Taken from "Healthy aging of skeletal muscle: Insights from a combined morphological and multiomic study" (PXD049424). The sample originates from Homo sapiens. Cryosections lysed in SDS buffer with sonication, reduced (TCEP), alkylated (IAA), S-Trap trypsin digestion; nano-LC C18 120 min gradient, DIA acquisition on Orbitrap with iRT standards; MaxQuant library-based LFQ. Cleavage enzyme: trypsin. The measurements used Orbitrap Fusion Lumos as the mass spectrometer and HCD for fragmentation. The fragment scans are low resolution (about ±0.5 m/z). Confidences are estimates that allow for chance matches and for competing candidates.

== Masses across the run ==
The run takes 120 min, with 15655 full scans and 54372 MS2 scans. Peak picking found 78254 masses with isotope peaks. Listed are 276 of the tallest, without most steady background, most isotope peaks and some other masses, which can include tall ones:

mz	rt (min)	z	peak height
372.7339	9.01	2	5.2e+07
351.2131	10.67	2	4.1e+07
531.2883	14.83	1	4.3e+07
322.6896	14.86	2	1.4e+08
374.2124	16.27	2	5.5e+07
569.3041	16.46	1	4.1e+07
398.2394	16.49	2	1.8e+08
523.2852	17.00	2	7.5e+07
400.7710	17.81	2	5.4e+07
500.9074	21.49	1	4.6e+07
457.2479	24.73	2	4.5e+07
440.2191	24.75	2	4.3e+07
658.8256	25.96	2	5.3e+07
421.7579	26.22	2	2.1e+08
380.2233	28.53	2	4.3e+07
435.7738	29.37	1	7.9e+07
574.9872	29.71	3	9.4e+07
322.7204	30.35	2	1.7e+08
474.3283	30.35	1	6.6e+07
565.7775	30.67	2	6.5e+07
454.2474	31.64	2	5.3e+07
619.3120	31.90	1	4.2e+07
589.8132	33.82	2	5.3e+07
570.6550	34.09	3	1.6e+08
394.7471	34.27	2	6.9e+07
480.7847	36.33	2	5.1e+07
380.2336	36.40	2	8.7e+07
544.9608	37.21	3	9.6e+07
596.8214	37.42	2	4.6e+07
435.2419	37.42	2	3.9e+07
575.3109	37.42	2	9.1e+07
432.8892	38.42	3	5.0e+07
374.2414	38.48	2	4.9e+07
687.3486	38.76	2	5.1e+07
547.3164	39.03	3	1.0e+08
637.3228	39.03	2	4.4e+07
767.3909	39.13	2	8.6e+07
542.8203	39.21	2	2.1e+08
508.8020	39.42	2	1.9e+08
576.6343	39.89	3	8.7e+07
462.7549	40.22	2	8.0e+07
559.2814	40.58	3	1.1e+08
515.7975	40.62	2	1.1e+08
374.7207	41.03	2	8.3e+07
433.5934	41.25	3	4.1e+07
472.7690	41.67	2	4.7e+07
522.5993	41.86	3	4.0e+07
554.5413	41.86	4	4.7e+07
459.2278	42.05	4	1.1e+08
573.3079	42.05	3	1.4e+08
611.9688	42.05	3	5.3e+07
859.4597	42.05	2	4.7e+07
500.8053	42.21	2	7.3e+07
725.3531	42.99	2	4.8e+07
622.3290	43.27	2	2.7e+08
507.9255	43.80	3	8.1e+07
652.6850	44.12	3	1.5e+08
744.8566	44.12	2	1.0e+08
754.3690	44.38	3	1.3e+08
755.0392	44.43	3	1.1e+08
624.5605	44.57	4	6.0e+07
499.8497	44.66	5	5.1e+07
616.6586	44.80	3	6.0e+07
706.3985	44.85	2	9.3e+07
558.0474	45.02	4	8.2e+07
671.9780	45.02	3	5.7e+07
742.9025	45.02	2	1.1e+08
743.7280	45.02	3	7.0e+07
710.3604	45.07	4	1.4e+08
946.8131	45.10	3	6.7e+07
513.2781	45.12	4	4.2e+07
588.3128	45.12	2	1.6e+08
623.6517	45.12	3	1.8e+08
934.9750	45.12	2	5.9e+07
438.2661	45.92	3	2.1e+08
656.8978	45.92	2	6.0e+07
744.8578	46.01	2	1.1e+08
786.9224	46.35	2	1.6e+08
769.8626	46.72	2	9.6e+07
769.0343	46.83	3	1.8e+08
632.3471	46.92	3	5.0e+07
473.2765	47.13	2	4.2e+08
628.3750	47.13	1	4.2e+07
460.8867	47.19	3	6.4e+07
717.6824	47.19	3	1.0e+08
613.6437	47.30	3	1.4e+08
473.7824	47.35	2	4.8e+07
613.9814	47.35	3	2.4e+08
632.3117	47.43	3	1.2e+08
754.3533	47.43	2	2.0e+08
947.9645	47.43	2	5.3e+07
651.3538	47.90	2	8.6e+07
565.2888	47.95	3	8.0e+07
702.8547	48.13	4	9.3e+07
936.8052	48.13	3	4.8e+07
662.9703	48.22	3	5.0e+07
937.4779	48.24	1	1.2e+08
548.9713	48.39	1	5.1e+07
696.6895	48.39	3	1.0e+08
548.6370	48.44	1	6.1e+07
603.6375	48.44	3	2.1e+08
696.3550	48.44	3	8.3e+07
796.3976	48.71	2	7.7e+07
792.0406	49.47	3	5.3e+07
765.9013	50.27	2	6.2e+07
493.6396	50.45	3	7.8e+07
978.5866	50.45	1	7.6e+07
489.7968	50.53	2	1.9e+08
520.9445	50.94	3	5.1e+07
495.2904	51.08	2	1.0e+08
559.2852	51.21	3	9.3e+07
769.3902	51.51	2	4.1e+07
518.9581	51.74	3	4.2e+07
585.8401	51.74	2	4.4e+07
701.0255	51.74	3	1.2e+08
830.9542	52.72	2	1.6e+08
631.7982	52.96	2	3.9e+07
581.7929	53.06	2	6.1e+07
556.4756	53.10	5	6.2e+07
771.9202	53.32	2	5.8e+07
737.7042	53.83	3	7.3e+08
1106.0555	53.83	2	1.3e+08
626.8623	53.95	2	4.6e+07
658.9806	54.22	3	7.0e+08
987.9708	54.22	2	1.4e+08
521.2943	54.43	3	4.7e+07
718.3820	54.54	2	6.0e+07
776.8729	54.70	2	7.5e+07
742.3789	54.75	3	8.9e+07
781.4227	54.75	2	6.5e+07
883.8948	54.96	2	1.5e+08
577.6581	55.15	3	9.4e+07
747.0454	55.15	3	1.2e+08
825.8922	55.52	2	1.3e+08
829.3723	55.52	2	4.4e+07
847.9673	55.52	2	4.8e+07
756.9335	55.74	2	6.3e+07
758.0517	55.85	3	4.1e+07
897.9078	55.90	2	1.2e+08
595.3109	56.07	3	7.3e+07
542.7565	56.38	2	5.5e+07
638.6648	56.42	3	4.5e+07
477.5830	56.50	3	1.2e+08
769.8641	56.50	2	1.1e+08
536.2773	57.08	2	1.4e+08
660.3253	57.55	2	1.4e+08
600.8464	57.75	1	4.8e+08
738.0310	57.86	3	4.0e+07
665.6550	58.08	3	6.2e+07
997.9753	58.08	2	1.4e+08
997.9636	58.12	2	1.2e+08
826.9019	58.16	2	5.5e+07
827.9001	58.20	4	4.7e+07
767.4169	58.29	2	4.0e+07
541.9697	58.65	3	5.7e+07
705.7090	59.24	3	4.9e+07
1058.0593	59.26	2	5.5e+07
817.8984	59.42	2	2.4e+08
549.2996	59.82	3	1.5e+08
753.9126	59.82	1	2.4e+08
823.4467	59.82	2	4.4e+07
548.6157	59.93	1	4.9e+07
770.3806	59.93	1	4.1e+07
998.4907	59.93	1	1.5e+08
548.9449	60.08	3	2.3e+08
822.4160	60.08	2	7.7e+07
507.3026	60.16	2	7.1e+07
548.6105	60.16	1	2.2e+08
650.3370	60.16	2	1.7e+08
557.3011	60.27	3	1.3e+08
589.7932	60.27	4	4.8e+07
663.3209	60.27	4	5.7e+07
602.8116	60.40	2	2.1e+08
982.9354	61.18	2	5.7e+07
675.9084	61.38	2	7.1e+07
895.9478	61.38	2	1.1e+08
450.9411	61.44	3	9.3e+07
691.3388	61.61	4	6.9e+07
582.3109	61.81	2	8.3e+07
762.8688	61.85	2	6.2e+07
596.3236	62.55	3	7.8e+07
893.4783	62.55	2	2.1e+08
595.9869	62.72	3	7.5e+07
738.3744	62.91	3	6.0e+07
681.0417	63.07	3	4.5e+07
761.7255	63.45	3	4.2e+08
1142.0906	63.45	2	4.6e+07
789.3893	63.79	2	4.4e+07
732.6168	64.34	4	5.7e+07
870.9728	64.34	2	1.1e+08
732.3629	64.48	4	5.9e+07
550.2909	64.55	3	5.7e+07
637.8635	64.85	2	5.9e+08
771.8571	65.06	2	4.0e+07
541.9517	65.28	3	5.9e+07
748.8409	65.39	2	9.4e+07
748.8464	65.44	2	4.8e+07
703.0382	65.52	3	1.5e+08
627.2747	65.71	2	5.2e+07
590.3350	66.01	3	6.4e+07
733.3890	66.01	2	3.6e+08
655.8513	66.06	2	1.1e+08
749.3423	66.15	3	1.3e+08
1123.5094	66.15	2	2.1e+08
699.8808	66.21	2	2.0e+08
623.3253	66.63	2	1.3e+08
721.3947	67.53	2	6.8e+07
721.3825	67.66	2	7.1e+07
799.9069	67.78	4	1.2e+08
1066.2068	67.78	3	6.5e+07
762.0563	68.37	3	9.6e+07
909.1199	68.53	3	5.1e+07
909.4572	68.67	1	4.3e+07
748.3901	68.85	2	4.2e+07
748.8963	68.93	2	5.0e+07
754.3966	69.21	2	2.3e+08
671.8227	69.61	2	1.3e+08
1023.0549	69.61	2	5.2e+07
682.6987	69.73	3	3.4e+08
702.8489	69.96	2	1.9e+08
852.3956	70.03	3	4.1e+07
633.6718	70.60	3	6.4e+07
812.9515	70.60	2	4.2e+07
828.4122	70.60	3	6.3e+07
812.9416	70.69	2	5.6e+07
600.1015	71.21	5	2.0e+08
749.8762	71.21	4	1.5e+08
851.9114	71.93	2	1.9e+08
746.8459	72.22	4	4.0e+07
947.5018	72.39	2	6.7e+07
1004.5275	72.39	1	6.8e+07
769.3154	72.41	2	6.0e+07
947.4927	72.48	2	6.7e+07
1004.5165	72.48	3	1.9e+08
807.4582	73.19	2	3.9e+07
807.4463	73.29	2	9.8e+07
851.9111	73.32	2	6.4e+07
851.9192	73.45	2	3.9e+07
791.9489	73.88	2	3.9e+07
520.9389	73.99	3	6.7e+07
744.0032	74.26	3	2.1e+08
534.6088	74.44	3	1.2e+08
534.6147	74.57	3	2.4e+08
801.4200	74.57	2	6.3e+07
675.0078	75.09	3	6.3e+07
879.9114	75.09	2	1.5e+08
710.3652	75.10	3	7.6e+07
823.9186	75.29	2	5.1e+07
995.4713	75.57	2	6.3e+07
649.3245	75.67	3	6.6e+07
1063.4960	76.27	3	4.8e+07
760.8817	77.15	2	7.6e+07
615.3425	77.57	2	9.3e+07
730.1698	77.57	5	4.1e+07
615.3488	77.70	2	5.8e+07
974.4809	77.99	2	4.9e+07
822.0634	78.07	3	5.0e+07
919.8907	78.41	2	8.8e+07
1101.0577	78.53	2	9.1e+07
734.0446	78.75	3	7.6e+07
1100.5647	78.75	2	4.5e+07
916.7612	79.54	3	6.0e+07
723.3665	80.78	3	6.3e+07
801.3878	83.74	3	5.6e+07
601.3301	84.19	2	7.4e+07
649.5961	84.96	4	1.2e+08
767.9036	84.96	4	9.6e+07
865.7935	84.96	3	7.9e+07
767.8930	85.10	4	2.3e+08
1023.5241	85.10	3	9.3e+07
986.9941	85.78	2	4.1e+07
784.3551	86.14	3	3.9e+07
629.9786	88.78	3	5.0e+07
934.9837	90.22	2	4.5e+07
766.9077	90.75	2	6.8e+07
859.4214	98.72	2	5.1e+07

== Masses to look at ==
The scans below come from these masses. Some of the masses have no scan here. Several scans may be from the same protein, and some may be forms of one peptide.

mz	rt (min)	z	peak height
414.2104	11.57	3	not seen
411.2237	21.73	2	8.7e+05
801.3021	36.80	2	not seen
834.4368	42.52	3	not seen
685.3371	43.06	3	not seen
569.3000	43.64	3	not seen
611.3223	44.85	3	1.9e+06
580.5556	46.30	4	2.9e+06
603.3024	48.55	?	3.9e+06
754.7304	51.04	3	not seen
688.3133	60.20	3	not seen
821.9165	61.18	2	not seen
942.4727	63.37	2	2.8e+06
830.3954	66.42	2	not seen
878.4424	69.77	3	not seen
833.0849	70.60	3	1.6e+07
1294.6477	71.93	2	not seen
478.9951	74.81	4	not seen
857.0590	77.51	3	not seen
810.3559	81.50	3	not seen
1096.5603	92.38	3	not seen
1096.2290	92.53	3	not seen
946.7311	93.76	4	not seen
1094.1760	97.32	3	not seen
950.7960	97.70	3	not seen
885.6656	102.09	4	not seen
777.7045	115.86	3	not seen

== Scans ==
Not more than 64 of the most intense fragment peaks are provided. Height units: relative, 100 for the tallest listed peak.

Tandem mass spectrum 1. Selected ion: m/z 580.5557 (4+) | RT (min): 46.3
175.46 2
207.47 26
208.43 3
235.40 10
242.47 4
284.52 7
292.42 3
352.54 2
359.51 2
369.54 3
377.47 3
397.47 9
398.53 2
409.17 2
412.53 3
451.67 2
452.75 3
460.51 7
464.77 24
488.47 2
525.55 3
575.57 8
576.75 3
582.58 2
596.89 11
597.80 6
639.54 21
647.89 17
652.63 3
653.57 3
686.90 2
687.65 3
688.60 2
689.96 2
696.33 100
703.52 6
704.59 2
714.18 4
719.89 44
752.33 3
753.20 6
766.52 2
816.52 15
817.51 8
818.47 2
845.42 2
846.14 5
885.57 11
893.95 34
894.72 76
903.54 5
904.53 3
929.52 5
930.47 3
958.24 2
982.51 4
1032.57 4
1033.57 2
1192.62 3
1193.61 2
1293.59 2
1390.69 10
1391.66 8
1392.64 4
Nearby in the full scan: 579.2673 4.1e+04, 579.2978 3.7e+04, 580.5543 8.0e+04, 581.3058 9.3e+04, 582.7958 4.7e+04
Call: YAGLKPGELPTC[Carbamidomethyl]ESLKDTIAR 0.99
From: Phosphoglycerate mutase 2 (PGAM2, P15259)
Ions assigned:
235.40 b2+
292.42 b3+
352.54 y6++
359.51 y3+
460.51 y4+
575.57 y5+
576.75 y5+ isotope
596.89 y10++
696.33 y12++
703.52 y6+
704.59 y6+ isotope
816.52 y7+ or b8+
845.42 y15++
885.57 y8-H2O+ or y16-NH3++
893.95 y16++
903.54 y8+
904.53 y8+ isotope
929.52 b9+
958.24 y17++
1032.57 y9+
1033.57 y9+ isotope
1192.62 y10+
1193.61 y10+ isotope
1293.59 y11+
1390.69 y12+
1391.66 y12+ isotope

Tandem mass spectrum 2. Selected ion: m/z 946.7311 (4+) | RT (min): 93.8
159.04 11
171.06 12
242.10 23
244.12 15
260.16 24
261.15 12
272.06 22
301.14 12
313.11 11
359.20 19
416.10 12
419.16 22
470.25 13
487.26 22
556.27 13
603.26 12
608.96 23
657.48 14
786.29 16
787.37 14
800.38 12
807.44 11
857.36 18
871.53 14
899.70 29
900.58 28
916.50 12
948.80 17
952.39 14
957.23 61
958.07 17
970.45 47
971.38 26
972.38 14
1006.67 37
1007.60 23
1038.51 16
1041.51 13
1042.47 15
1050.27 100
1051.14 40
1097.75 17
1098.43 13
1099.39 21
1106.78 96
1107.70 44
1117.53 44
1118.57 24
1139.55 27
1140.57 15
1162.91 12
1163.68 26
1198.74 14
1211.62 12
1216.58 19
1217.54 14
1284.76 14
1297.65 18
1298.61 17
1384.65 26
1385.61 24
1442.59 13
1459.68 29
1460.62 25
Call: GLAADQTEALFVGDAILSVNGEDLSSATHDEAVQVLK 0.99
From: Alpha-1-syntrophin (SNTA1, Q13424)
Ions assigned:
171.06 b2+
242.10 b3+
244.12 y4++
260.16 y2+
313.11 b4+
359.20 y3+
470.25 y4-NH3+
487.26 y4+
556.27 b6+
608.96 b12++
657.48 y6+
786.29 b8+
857.36 b9+
871.53 y16++
952.39 b10-H2O+
957.23 y18++
970.45 b10+
971.38 b10+ isotope
1006.67 y19++
1038.51 y9+
1050.27 y20++
1106.78 y21++
1117.53 b11+
1118.57 b11+ isotope
1139.55 y10+
1140.57 y10+ isotope
1198.74 y23++
1216.58 b12+
1217.54 b12+ isotope
1284.76 y25++
1297.65 y12+
1298.61 y12+ isotope
1384.65 y13+
1385.61 y13+ isotope
1442.59 b29++ or b15-NH3+
1459.68 b15+
1460.62 b15+ isotope

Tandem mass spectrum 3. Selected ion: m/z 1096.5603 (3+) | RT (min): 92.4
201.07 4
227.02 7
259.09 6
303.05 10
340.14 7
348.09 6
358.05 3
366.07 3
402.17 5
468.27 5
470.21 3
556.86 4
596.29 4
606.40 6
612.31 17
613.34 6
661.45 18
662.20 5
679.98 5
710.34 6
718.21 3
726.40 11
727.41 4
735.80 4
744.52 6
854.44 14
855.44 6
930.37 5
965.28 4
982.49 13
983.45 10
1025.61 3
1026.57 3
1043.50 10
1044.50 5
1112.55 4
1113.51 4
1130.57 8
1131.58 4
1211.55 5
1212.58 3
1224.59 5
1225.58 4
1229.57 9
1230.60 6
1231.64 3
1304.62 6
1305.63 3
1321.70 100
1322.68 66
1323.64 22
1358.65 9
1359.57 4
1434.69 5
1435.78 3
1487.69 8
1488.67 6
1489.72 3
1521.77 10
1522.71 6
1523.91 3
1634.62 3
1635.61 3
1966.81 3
Call: KLDLDNSGSLSVEEFMSLPELQQNPLVQR at M+1 0.90
From: Calcineurin subunit B type 1 (PPP3R1, P63098)
Ions assigned:
303.05 y2+
340.14 b3-NH3+
402.17 y3+
470.21 b4+
612.31 y5+
613.34 y5+ isotope
661.45 y11++
679.98 b13++
726.40 y6+
727.41 y6+ isotope
744.52 b14++
854.44 y7+
855.44 y7+ isotope
930.37 b9+
982.49 y8+
1043.50 b10+
1044.50 b10+ isotope
1112.55 b11-H2O+
1130.57 b11+
1131.58 b11+ isotope
1211.55 b12-H2O+
1224.59 y10+
1225.58 y10+ isotope
1229.57 b12+
1230.60 b12+ isotope
1304.62 y11-NH3+
1305.63 y11-NH3+ isotope
1321.70 y11+
1322.68 y11+ isotope
1358.65 b13+
1359.57 b13+ isotope
1487.69 b14+
1488.67 b14+ isotope
1521.77 y13+
1522.71 y13+ isotope
1634.62 b15+
1635.61 b15+ isotope

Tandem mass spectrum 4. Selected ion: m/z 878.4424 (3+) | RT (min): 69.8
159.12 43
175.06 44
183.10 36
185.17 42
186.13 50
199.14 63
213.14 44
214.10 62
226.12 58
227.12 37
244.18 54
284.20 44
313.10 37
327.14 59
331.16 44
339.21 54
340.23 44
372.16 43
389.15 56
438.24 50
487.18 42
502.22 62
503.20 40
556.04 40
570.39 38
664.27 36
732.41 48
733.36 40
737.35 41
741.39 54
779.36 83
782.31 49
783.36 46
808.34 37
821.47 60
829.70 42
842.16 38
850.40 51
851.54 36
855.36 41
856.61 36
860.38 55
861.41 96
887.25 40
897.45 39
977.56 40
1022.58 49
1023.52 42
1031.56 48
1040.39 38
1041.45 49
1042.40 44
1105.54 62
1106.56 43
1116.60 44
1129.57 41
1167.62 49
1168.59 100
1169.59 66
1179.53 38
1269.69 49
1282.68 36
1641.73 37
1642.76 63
Call: SKDSATAQAWFSAIHSNVNDLLTR at M+1 0.40; or SKDSATAQ[Deamidated]AWFSAIHSNVNDLLTR 0.15; or SKDSATAQAWFSAIHSNVN[Deamidated]DLLTR 0.05; or other 0.40
From: Beta-1-syntrophin (SNTB1, Q13884), if the peptide is right
Ions assigned (first sequence):
159.12 Imm-W
175.06 y1+
331.16 b3+
389.15 y3+
502.22 y4+
860.38 b9+
887.25 y15++
1031.56 y9+
1168.59 y10+
1169.59 y10+ isotope
1179.53 b22++

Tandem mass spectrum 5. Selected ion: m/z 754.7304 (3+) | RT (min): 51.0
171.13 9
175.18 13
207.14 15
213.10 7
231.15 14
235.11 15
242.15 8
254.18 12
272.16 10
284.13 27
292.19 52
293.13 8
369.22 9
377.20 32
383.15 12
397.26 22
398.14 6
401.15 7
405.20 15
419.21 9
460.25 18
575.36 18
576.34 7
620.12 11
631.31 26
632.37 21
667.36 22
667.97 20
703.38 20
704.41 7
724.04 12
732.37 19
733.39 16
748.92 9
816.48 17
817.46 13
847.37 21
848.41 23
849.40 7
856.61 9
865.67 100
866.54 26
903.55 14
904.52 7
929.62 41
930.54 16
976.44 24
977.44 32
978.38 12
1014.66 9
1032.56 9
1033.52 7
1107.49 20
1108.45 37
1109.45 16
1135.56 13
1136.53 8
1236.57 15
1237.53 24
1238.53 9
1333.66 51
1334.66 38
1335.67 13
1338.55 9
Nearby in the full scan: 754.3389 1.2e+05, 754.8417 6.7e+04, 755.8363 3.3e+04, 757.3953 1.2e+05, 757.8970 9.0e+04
Against scan 1, this peptide measures about 57.02 Da lighter. Recurring here: that scan's b2+, b3+, y4+, y5+, y6+, y8+ and y9+. Shifted by that mass, divided by the ion's charge: scan 1's y10+ to 1135.56, y11+ to 1236.57, y12+ to 1333.66, y12++ to 667.36, y16++ to 865.67.
Call: YAGLKPGELPTCESLKDTIAR 0.99
From: Phosphoglycerate mutase 2 (PGAM2, P15259)
Ions assigned:
175.18 y1+
207.14 a2+
235.11 b2+
292.19 b3+
377.20 a4+
405.20 b4+
460.25 y4+
575.36 y5+
576.34 y5+ isotope
620.12 y17+++
667.36 y12++
703.38 y6+
704.41 y6+ isotope
724.04 y13++ or b14++
748.92 prec-H2O+++
816.48 y7+ or b8+
856.61 y16-H2O++
865.67 y16++
903.55 y8+
904.52 y8+ isotope
929.62 y17++ or b9+
1014.66 y19++
1032.56 y9+
1033.52 y9+ isotope
1135.56 y10+
1136.53 y10+ isotope
1236.57 y11+
1333.66 y12+
1334.66 y12+ isotope

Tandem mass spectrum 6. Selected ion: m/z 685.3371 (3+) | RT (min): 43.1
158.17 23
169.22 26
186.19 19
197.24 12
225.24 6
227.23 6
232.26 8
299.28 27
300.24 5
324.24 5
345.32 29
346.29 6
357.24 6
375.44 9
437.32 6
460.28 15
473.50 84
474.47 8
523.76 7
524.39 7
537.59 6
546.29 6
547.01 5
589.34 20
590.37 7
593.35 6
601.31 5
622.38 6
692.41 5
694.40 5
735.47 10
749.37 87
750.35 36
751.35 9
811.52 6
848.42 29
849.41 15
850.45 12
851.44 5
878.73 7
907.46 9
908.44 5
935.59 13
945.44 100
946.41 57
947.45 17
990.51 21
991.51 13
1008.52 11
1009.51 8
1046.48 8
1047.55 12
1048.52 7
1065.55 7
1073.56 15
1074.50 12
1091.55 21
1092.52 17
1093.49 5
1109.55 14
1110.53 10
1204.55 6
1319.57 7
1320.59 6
Call: NALVSHLDGTTPVC[Carbamidomethyl]EDIGR 0.99
From: Cytochrome b-c1 complex subunit 1, mitochondrial (UQCRC1, P31930)
Ions assigned:
158.17 a2+ or y1-NH3+
186.19 b2+
232.26 y2+
299.28 b3+
345.32 y3+
375.44 y6++
460.28 y4+
473.50 y8++
523.76 y9++
546.29 b11-H2O++
589.34 y5+
590.37 y5+ isotope
622.38 b6+
735.47 b7+
749.37 y6+
750.35 y6+ isotope
848.42 y7+
849.41 y7+ isotope
878.73 y16++
907.46 b9+
908.44 b9+ isotope
945.44 y8+
946.41 y8+ isotope
990.51 b10-H2O+
991.51 b10-H2O+ isotope
1008.52 b10+
1009.51 b10+ isotope
1046.48 y9+
1091.55 b11-H2O+
1092.52 b11-H2O+ isotope
1109.55 b11+
1110.53 b11+ isotope
1204.55 y11+
1319.57 y12+
1320.59 y12+ isotope

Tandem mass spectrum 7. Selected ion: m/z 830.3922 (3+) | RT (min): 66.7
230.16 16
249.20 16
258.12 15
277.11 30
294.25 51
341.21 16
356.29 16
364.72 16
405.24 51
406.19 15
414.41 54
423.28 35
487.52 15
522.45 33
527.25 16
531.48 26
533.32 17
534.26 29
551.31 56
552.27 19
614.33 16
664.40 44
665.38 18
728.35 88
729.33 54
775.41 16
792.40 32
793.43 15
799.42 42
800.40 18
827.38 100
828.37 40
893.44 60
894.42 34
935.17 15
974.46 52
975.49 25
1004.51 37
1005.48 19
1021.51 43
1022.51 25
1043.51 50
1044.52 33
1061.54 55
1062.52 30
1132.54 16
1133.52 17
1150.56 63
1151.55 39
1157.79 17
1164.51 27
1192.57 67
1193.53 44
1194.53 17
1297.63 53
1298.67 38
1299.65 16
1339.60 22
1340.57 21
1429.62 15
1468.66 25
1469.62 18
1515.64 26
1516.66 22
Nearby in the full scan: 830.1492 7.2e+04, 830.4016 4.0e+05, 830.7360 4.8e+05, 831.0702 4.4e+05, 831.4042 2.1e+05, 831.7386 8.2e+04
Call: RAGGANSNVFSMFEQTQIQEFK 0.90
From: Myosin regulatory light chain 2, ventricular/cardiac muscle isoform (MYL2, P10916)
Ions assigned:
277.11 y2-NH3+
294.25 y2+
364.72 b8++
414.41 b9++
423.28 y3+
522.45 b11-H2O++
527.25 b6+
531.48 b11++
533.32 y4-H2O+
534.26 y4-NH3+
551.31 y4+
552.27 y4+ isotope
614.33 b7+
664.40 y5+
665.38 y5+ isotope
728.35 b8+
729.33 b8+ isotope
775.41 y6-NH3+
792.40 y6+
793.43 y6+ isotope
827.38 b9+
828.37 b9+ isotope
893.44 y7+
894.42 y7+ isotope
974.46 b10+
975.49 b10+ isotope
1004.51 y8-NH3+
1005.48 y8-NH3+ isotope
1021.51 y8+
1022.51 y8+ isotope
1061.54 b11+
1062.52 b11+ isotope
1132.54 y9-H2O+
1133.52 y9-NH3+
1150.56 y9+
1151.55 y9+ isotope
1192.57 b12+
1193.53 b12+ isotope
1297.63 y10+
1298.67 y10+ isotope
1339.60 b13+
1340.57 b13+ isotope
1468.66 b14+
1469.62 b14+ isotope
1515.64 y12+
1516.66 y12+ isotope

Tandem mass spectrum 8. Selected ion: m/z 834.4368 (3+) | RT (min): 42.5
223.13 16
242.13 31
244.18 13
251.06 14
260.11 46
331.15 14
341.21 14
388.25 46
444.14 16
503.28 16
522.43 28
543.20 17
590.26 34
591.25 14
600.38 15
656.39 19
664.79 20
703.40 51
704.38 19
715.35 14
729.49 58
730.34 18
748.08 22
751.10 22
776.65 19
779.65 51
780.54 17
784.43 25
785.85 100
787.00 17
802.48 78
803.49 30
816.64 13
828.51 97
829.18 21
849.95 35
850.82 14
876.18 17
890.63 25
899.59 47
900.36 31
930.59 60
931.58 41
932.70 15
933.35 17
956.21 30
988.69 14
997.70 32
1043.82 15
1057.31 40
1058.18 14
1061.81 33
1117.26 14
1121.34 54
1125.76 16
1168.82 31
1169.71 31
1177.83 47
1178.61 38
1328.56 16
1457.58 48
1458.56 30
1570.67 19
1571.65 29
Call: NEISEM[Oxidation]NRAIQRLQAEIDNIK 0.90
From: Keratin, type II cytoskeletal 7 (KRT7, P08729) (or a close relative)
Ions assigned:
242.13 y2-H2O+
244.18 b2+
260.11 y2+
444.14 b4+
522.43 y9++ or b9-H2O++
600.38 y10++
664.79 y11++
784.43 y7-H2O+
802.48 y7+
803.49 y7+ isotope
828.51 prec-H2O+++
930.59 y8+
931.58 y8+ isotope
1043.82 y9+
1571.65 b13+

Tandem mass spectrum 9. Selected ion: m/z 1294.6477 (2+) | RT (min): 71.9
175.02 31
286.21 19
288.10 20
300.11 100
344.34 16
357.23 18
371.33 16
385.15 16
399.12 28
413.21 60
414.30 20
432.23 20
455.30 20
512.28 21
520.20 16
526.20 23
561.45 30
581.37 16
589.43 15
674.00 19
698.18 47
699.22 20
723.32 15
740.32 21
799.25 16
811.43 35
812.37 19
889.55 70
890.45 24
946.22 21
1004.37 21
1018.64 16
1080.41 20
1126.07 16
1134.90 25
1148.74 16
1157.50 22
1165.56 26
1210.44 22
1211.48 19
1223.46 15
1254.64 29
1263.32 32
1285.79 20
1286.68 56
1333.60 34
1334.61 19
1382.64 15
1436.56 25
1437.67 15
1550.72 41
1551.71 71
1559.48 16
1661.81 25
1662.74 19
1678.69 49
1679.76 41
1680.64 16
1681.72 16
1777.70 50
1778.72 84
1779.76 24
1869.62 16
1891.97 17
Call: AVELLGDIVQNCSLEDSQIEKER 0.99
From: Cytochrome b-c1 complex subunit 1, mitochondrial (UQCRC1, P31930)
Ions assigned:
175.02 y1+
286.21 y2-H2O+
300.11 b3+
385.15 a4+
413.21 b4+
414.30 b4+ isotope
432.23 y3+
526.20 b5+
561.45 y4+
698.18 b7+
699.22 b7+ isotope
811.43 b8+
812.37 b8+ isotope
889.55 y7+ or y15++
946.22 y16++
1004.37 y8+
1285.79 prec-H2O++
1333.60 y11+
1334.61 y11+ isotope
1436.56 y12+
1550.72 y13+
1678.69 y14+
1679.76 y14+ isotope
1777.70 y15+

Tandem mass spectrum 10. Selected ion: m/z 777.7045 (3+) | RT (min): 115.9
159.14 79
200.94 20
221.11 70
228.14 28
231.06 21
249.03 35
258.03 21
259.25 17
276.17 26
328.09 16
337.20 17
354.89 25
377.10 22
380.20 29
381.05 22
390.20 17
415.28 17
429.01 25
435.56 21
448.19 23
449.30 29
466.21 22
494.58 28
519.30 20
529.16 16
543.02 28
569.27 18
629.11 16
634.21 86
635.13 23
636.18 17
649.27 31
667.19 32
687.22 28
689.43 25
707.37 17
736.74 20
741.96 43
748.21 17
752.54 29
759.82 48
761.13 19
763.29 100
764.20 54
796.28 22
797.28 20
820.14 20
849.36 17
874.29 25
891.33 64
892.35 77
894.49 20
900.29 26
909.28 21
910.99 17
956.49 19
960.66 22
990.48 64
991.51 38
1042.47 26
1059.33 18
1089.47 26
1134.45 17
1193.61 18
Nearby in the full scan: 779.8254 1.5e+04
Call: TFMASEFLDWLVQEGEATTR 0.99
From: DEP domain-containing mTOR-interacting protein (DEPTOR, Q8TB45)
Ions assigned:
159.14 Imm-W
221.11 a2+
231.06 b2-H2O+
249.03 b2+
276.17 y2+
377.10 y3+
380.20 b3+
448.19 y4+
634.21 y6+
635.13 y6+ isotope
649.27 b6-H2O+
667.19 b6+
759.82 y13++
763.29 y7+
764.20 y7+ isotope
796.28 b7-H2O+
849.36 b14++
874.29 y8-NH3+
891.33 y8+
909.28 b8-H2O+
990.48 y9+
991.51 y9+ isotope
1042.47 b9+ or y18++

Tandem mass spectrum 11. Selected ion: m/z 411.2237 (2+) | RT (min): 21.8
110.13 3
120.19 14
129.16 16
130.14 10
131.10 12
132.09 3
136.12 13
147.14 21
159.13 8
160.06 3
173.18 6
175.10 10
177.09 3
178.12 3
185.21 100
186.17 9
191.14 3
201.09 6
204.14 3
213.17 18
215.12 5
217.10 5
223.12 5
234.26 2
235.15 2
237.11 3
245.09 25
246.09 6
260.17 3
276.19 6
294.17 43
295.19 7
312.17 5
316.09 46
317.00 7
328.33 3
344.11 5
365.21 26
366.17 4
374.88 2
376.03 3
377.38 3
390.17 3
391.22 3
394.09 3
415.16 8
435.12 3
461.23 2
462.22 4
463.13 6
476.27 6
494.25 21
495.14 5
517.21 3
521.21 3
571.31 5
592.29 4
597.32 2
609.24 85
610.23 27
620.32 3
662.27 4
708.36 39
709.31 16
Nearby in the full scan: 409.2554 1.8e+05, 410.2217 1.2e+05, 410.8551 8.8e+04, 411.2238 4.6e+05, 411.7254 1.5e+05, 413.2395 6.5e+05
Call: LVDEAFK 0.99
From: Myomesin-1 (MYOM1, P52179)
Ions assigned:
120.19 Imm-F
129.16 y1-H2O+
147.14 y1+
185.21 a2+
213.17 b2+
276.19 y2-H2O+
294.17 y2+
328.33 b3+
365.21 y3+
366.17 y3+ isotope
476.27 y4-H2O+
494.25 y4+
495.14 y4+ isotope
592.29 y5-NH3+
609.24 y5+
610.23 y5+ isotope
708.36 y6+
709.31 y6+ isotope

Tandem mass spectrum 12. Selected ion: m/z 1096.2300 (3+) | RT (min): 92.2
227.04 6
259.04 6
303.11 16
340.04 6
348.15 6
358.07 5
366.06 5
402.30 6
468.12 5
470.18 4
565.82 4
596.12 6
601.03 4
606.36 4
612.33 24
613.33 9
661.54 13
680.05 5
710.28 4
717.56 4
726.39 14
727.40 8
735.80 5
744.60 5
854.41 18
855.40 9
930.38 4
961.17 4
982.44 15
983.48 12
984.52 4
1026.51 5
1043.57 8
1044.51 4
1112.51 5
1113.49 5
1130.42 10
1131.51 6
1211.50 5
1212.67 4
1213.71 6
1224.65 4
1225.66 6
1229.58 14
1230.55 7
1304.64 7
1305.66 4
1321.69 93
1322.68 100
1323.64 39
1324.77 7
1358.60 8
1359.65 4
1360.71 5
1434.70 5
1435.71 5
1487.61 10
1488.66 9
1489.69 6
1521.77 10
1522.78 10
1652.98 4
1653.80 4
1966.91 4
Call: KLDLDNSGSLSVEEFMSLPELQQNPLVQR 0.99
From: Calcineurin subunit B type 1 (PPP3R1, P63098)
Ions assigned:
303.11 y2+
340.04 b3-NH3+
402.30 y3+
470.18 b4+
565.82 b11++
612.33 y5+
613.33 y5+ isotope
661.54 y11++
726.39 y6+
727.40 y6+ isotope
744.60 b14++
854.41 y7+
855.40 y7+ isotope
930.38 b9+
982.44 y8+
1026.51 b10-NH3+
1043.57 b10+
1044.51 b10+ isotope
1112.51 b11-H2O+
1130.42 b11+
1131.51 b11+ isotope
1211.50 b12-H2O+
1212.67 b12-H2O+ isotope
1213.71 y21-H2O++
1224.65 y10+
1229.58 b12+
1230.55 b12+ isotope
1304.64 y11-NH3+
1305.66 y11-NH3+ isotope
1321.69 y11+
1358.60 b13+
1359.65 b13+ isotope
1434.70 y12+
1435.71 y12+ isotope
1487.61 b14+
1488.66 b14+ isotope
1521.77 y13+
1522.78 y13+ isotope

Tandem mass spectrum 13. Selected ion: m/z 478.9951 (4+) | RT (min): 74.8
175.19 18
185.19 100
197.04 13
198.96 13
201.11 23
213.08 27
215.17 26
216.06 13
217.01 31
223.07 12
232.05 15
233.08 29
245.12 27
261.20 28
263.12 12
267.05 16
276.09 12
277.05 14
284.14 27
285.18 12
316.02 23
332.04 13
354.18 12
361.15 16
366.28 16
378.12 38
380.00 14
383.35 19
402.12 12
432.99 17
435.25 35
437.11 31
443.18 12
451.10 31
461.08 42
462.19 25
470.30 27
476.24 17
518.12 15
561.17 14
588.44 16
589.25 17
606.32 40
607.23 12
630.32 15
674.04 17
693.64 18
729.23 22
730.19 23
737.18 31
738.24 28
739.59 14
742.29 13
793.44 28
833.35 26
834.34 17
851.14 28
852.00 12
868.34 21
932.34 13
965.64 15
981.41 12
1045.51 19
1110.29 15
Call: LVDEAFKELMMEVCKK 0.99
From: Myomesin-1 (MYOM1, P52179)
Ions assigned:
185.19 a2+
213.08 b2+
361.15 y3-NH3+
378.12 y3+
402.12 b7++
589.25 y5-NH3+ or b10++
606.32 y5+
607.23 y5+ isotope
693.64 y11++
737.18 y6+
793.44 y13++
868.34 y7+
932.34 b8+
981.41 y8+
1045.51 b9+
1110.29 y9+

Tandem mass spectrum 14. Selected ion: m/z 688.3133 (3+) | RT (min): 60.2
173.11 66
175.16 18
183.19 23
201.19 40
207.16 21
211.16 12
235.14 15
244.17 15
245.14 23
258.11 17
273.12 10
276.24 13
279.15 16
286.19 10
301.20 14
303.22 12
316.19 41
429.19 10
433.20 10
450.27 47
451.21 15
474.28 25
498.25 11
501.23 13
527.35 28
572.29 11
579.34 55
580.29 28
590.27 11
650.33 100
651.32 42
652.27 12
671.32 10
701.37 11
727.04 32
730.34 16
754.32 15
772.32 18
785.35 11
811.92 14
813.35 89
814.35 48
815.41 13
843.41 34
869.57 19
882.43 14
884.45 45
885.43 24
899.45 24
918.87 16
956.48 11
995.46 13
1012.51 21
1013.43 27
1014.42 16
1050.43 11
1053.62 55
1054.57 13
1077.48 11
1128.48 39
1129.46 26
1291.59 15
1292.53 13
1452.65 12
Call: TVDLSGQAYDEAYAEFQR 0.99
From: Myomesin-1 (MYOM1, P52179)
Ions assigned:
173.11 a2+
175.16 y1+
183.19 b2-H2O+
201.19 b2+
286.19 y2-NH3+
303.22 y2+
316.19 b3+
429.19 b4+
433.20 y3-NH3+
450.27 y3+
451.21 y3+ isotope
498.25 b5-H2O+
579.34 y4+
580.29 y4+ isotope
590.27 b11++
650.33 y5+
651.32 y5+ isotope
701.37 b7+
754.32 b8-H2O+
772.32 b8+
813.35 y6+
814.35 y6+ isotope
884.45 y7+
885.43 y7+ isotope
995.46 y8-H2O+
1013.43 y8+
1014.42 y8+ isotope
1050.43 b10+
1128.48 y9+
1129.46 y9+ isotope
1291.59 y10+
1292.53 y10+ isotope

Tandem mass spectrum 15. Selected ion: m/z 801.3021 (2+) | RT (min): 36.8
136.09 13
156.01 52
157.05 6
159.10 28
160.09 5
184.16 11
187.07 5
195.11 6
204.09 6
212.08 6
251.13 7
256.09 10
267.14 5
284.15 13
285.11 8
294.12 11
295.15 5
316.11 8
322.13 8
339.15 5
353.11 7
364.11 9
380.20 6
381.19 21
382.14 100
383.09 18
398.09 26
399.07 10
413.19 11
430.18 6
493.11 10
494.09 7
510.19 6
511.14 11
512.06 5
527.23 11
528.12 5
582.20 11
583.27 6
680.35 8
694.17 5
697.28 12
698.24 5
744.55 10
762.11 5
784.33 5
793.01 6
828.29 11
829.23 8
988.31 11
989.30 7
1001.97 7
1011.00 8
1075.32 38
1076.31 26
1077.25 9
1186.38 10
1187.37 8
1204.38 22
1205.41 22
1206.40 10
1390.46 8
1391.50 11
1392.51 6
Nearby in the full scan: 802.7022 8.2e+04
Call: NPWESC[Carbamidomethyl]MDAEPEH 0.99
From: Voltage-dependent calcium channel gamma-1 subunit (CACNG1, Q06432)
Ions assigned:
156.01 y1+
159.10 Imm-W
184.16 a2+
195.11 b2-NH3+
212.08 b2+
267.14 y2-H2O+
285.11 y2+
364.11 y3-H2O+
380.20 b3-H2O+
381.19 b3-NH3+
382.14 y3+
383.09 y3+ isotope
398.09 b3+
399.07 b3+ isotope
493.11 y4-H2O+
510.19 b4-NH3+
511.14 y4+
527.23 b4+
582.20 y5+
583.27 y5+ isotope
697.28 y6+
698.24 y6+ isotope
744.55 y12++
828.29 y7+
988.31 y8+
989.30 y8+ isotope
1075.32 y9+
1076.31 y9+ isotope
1186.38 y10-H2O+
1187.37 y10-H2O+ isotope
1204.38 y10+
1390.46 y11+

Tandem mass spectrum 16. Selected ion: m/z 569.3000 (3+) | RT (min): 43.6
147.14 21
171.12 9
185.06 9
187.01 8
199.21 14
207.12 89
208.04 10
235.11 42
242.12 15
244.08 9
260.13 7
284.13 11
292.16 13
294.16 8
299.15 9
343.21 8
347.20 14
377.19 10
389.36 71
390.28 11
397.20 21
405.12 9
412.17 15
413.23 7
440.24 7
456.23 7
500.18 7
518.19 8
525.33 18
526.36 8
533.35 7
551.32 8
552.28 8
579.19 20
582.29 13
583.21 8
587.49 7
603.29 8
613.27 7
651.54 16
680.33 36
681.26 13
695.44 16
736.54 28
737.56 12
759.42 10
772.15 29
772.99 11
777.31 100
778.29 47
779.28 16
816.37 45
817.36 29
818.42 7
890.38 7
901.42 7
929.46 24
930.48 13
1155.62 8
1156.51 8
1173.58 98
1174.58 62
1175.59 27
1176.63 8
Relative to scan 5, this peptide measures about 556.29 Da lighter. Recurring here: scan 5's b2+, b3+ and b4+. Moved by the same mass: that scan's y6+ to 147.14 (y1+ here), y8+ to 347.20 (y3+ here), y10+ to 579.19 (y5+ here), y11+ to 680.33 (y6+ here), y12+ to 777.31 (y7+ here).
Call: YAGLKPGELPTCESLK 0.99
From: Phosphoglycerate mutase 2 (PGAM2, P15259)
Ions assigned:
147.14 y1+
207.12 a2+
235.11 b2+
242.12 y2-H2O+
260.13 y2+
292.16 b3+
347.20 y3+
377.19 a4+
389.36 y7++
405.12 b4+
456.23 b9-H2O++
533.35 b5+
579.19 y5+
587.49 y11++
613.27 b6-NH3+
651.54 y12++
680.33 y6+
681.26 y6+ isotope
736.54 y14++
759.42 y7-H2O+
772.15 y15++
777.31 y7+
778.29 y7+ isotope
816.37 b8+
817.36 b8+ isotope
890.38 y8+
929.46 b9+
930.48 b9+ isotope
1155.62 y11-H2O+
1156.51 y11-NH3+
1173.58 y11+
1174.58 y11+ isotope

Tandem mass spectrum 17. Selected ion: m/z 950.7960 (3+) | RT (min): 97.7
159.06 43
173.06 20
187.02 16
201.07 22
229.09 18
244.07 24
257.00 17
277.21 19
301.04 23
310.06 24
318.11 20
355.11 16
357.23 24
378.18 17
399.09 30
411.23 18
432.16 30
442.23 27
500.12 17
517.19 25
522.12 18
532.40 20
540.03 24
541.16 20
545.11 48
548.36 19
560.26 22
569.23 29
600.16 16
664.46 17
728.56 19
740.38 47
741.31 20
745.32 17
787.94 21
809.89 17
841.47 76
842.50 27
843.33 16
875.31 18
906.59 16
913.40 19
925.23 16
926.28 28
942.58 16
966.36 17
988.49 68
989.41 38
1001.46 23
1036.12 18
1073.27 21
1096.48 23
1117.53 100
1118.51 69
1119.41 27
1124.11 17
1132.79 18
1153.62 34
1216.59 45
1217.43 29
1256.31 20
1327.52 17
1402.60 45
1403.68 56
Call: GMWGLVNNAGISTFGEVEFTSLETYK 0.90
From: D-beta-hydroxybutyrate dehydrogenase, mitochondrial (BDH1, Q02338)
Ions assigned:
159.06 Imm-W
310.06 y2+
411.23 y3+
432.16 b4+
545.11 b5+
740.38 y6+
841.47 y7+
842.50 y7+ isotope
988.49 y8+
989.41 y8+ isotope
1096.48 b11-NH3+
1117.53 y9+
1118.51 y9+ isotope
1153.62 y21++
1216.59 y10+
1217.43 y10+ isotope
1402.60 y12+

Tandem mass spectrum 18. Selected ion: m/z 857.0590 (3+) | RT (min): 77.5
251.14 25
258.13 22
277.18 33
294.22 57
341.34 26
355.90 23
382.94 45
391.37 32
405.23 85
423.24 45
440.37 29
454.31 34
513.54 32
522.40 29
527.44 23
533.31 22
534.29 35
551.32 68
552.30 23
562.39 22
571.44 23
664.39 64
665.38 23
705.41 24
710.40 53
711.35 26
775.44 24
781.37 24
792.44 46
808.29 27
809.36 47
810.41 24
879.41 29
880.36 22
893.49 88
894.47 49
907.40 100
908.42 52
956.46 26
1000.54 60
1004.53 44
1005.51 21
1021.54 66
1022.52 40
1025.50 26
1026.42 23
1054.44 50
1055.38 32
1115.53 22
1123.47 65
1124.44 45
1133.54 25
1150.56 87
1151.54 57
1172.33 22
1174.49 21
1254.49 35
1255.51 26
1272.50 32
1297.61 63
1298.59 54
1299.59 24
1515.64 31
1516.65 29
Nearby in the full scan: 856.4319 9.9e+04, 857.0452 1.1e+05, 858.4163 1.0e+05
Compared with scan 7, the neutral mass is about 80.00 Da heavier. Shared peaks include that scan's y4+, y5+, y6+, y7+, y8+, y9+, y10+ and y12+. Moved by the same mass, divided by the ion's charge: that scan's b8+ to 808.29, b9+ to 907.40, b9++ to 454.31, b10+ to 1054.44, b11++ to 571.44.
Call: RAGGANS[Phospho]NVFSMFEQTQIQEFK 0.90
From: Myosin regulatory light chain 2, ventricular/cardiac muscle isoform (MYL2, P10916)
Ions assigned:
294.22 y2+
355.90 b8-H3PO4++
423.24 y3+
454.31 b9++
522.40 b11-H3PO4++
533.31 y4-H2O+
551.32 y4+
552.30 y4+ isotope
562.39 b11-H2O++
571.44 b11++
664.39 y5+
665.38 y5+ isotope
710.40 b13++
792.44 y6+
808.29 b8+
809.36 b9-H3PO4+
810.41 b9-H3PO4+ isotope
879.41 a9+
893.49 y7+
894.47 y7+ isotope
907.40 b9+
908.42 b9+ isotope
956.46 b10-H3PO4+
1021.54 y8+
1022.52 y8+ isotope
1054.44 b10+
1055.38 b10+ isotope
1133.54 y9-NH3+
1150.56 y9+
1151.54 y9+ isotope
1174.49 b12-H3PO4+
1272.50 b12+
1297.61 y10+
1298.59 y10+ isotope
1515.64 y12+
1516.65 y12+ isotope

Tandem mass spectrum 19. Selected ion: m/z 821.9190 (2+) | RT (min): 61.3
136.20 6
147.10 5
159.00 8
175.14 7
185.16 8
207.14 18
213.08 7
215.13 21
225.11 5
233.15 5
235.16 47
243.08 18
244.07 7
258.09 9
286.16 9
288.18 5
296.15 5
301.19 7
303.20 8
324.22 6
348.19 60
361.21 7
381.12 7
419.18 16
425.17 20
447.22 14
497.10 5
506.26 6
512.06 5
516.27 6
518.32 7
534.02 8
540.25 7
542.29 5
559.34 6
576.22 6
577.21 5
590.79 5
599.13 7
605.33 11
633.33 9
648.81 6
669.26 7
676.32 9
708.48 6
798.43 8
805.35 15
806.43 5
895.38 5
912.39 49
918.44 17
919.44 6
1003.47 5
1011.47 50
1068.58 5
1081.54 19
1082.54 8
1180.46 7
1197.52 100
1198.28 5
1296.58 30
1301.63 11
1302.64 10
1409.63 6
Call: ELVGYYIEASVAGSGK 0.99
From: Myomesin-1 (MYOM1, P52179)
Ions assigned:
147.10 y1+
215.13 a2+
225.11 b2-H2O+
243.08 b2+
324.22 b3-H2O+
348.19 y4+
381.12 b4-H2O+
419.18 y5+
518.32 y6+
605.33 y7+
676.32 y8+
805.35 y9+
806.43 y9+ isotope
918.44 y10+
919.44 y10+ isotope
1081.54 y11+
1082.54 y11+ isotope
1301.63 y13+
1302.64 y13+ isotope

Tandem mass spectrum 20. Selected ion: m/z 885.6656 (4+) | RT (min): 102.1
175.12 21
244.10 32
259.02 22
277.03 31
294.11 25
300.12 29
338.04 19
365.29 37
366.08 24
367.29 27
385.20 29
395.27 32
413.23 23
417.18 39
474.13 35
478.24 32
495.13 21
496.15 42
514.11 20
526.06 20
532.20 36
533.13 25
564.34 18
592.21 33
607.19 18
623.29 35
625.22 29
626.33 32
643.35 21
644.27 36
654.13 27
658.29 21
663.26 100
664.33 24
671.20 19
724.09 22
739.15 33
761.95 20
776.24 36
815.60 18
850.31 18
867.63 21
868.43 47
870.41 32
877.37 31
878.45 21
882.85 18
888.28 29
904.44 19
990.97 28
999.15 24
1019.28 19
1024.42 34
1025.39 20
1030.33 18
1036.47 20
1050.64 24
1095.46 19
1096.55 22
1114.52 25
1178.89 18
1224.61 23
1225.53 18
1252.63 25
Call: AGGANSNVFSMFEQTQIQEFKEAFTIMDQNR at M+1 0.45; or AGGANSNVFSMFEQTQ[Deamidated]IQEFKEAFTIMDQNR 0.25; or AGGANSNVFSMFEQ[Deamidated]TQIQEFKEAFTIMDQNR 0.15; or AGGANSNVFSMFEQTQIQ[Deamidated]EFKEAFTIMDQNR 0.10
From: Myosin regulatory light chain 2, ventricular/cardiac muscle isoform (MYL2, P10916)
Ions assigned (first sequence):
175.12 y1+
417.18 y3+
532.20 y4+
663.26 y5+
664.33 y5+ isotope
671.20 b8+
776.24 y6+
877.37 y7+
878.45 y7+ isotope
882.85 b17-H2O++
1024.42 y8+
1025.39 y8+ isotope
1036.47 b11+
1095.46 y9+
1114.52 y18++
1178.89 y19++
1224.61 y10+
1225.53 y10+ isotope

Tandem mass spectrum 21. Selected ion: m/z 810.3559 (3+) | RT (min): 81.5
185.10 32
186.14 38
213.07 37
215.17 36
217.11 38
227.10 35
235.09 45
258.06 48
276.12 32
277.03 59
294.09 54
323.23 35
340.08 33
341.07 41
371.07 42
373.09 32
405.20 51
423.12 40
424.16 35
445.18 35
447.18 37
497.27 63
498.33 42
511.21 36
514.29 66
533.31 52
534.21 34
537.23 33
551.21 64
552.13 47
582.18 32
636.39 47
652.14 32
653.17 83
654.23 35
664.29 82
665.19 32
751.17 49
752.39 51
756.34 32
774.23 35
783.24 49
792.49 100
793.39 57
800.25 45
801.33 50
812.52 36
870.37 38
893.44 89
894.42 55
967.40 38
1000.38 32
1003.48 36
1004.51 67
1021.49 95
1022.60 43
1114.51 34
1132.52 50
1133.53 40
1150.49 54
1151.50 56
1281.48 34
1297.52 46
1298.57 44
Call: none found

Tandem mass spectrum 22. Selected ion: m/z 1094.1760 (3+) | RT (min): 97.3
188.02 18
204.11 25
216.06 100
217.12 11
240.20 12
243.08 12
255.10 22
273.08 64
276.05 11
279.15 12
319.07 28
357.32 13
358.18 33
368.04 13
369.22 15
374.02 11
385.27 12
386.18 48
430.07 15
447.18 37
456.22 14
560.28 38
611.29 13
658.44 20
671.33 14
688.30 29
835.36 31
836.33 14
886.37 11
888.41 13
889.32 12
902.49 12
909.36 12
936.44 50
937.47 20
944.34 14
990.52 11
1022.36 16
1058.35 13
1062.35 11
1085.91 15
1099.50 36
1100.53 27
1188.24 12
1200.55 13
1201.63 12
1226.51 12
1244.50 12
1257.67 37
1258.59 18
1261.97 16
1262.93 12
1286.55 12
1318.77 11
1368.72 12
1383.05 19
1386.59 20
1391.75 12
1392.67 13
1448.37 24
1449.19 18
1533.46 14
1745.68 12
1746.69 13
Call: NTGIIEMFMEKLQDEDEGTYTFQLQDGK 0.99
From: Myomesin-1 (MYOM1, P52179)
Ions assigned:
188.02 a2+
204.11 y2+
216.06 b2+
255.10 b3-H2O+
273.08 b3+
319.07 y3+
358.18 a4+
369.22 b4-NH3+
386.18 b4+
430.07 y4-NH3+
447.18 y4+
560.28 y5+
611.29 b6-NH3+
671.33 y6-NH3+
688.30 y6+
835.36 y7+
836.33 y7+ isotope
888.41 b8-H2O+
936.44 y8+
1058.35 y18++
1099.50 y9+
1100.53 y9+ isotope
1188.24 y20++
1200.55 y10+
1201.63 y10+ isotope
1257.67 y11+
1258.59 y11+ isotope
1261.97 y21++
1386.59 y12+
1391.75 y23++
1448.37 y24++
1533.46 y26++
1745.68 y15+
1746.69 y15+ isotope

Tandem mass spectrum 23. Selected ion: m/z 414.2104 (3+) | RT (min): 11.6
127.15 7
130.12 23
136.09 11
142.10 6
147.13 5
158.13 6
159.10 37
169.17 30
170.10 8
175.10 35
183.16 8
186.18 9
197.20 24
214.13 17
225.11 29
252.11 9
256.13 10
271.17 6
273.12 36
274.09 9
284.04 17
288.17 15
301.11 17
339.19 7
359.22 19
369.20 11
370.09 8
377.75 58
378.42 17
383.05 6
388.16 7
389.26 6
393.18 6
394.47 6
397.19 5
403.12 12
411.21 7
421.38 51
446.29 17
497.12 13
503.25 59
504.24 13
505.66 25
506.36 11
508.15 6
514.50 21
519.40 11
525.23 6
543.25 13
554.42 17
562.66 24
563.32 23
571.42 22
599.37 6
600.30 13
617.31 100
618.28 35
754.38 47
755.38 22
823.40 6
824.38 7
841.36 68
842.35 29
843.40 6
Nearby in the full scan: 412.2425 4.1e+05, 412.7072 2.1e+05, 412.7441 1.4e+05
Call: VNWSHNGSAIR 0.99
From: Myomesin-1 (MYOM1, P52179)
Ions assigned:
158.13 y1-NH3+
159.10 Imm-W
175.10 y1+
186.18 a2+
214.13 b2+
252.11 y5++
271.17 y2-NH3+
288.17 y2+
359.22 y3+
377.75 y7++
421.38 y8++
446.29 y4+
503.25 y5+
504.24 y5+ isotope
514.50 y9++
571.42 y10++
599.37 y6-H2O+
600.30 y6-NH3+
617.31 y6+
618.28 y6+ isotope
754.38 y7+
755.38 y7+ isotope
823.40 y8-H2O+
824.38 y8-NH3+
841.36 y8+
842.35 y8+ isotope

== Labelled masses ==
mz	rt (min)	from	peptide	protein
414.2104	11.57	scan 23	VNWSHNGSAIR	MYOM1
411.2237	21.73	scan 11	LVDEAFK	MYOM1
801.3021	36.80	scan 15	NPWESC[Carbamidomethyl]MDAEPEH	CACNG1
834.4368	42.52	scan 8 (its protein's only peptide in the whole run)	NEISEM[Oxidation]NRAIQRLQAEIDNIK	KRT7 (or a close relative) (rests on one peptide)
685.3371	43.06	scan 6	NALVSHLDGTTPVC[Carbamidomethyl]EDIGR	UQCRC1
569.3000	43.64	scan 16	YAGLKPGELPTCESLK	PGAM2
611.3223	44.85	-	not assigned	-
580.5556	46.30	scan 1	YAGLKPGELPTC[Carbamidomethyl]ESLKDTIAR	PGAM2
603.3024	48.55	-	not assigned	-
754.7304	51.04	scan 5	YAGLKPGELPTCESLKDTIAR	PGAM2
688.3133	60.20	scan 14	TVDLSGQAYDEAYAEFQR	MYOM1
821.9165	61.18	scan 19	ELVGYYIEASVAGSGK	MYOM1
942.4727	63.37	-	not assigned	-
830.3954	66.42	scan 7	RAGGANSNVFSMFEQTQIQEFK	MYL2
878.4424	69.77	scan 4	SKDSATAQAWFSAIHSNVNDLLTR at M+1 (only a guess)	SNTB1, if the peptide is right
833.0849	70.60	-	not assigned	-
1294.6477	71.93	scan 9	AVELLGDIVQNCSLEDSQIEKER	UQCRC1
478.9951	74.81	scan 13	LVDEAFKELMMEVCKK	MYOM1
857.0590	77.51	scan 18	RAGGANS[Phospho]NVFSMFEQTQIQEFK	MYL2
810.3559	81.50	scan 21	not assigned	-
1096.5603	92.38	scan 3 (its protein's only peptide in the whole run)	KLDLDNSGSLSVEEFMSLPELQQNPLVQR at M+1	PPP3R1 (rests on one peptide)
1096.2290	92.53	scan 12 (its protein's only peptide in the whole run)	KLDLDNSGSLSVEEFMSLPELQQNPLVQR	PPP3R1 (rests on one peptide)
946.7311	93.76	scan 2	GLAADQTEALFVGDAILSVNGEDLSSATHDEAVQVLK	SNTA1
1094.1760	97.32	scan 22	NTGIIEMFMEKLQDEDEGTYTFQLQDGK	MYOM1
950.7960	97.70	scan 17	GMWGLVNNAGISTFGEVEFTSLETYK	BDH1
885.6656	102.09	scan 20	AGGANSNVFSMFEQTQIQEFKEAFTIMDQNR at M+1 (uncertain)	MYL2
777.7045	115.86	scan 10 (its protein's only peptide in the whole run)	TFMASEFLDWLVQEGEATTR	DEPTOR (rests on one peptide)

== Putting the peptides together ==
- Scans 1, 5 and 16: 2 peptides of Phosphoglycerate mutase 2 (PGAM2, P15259). These scans cover residues 142-162 of its 253 residues.
- Scans 6 and 9: 2 peptides of Cytochrome b-c1 complex subunit 1, mitochondrial (UQCRC1, P31930). These scans cover residues 143-165 and 397-415 of its 480 residues.
- Scans 7, 18 and 20: 2 peptides of Myosin regulatory light chain 2, ventricular/cardiac muscle isoform (MYL2, P10916). These scans cover residues 9-40 of its 166 residues.
- Scans 11, 13, 14, 19, 22 and 23: 6 peptides of Myomesin-1 (MYOM1, P52179). These scans cover residues 767-782, 1297-1324, 1443-1458, 1490-1500 and 1543-1560 of its 1685 residues.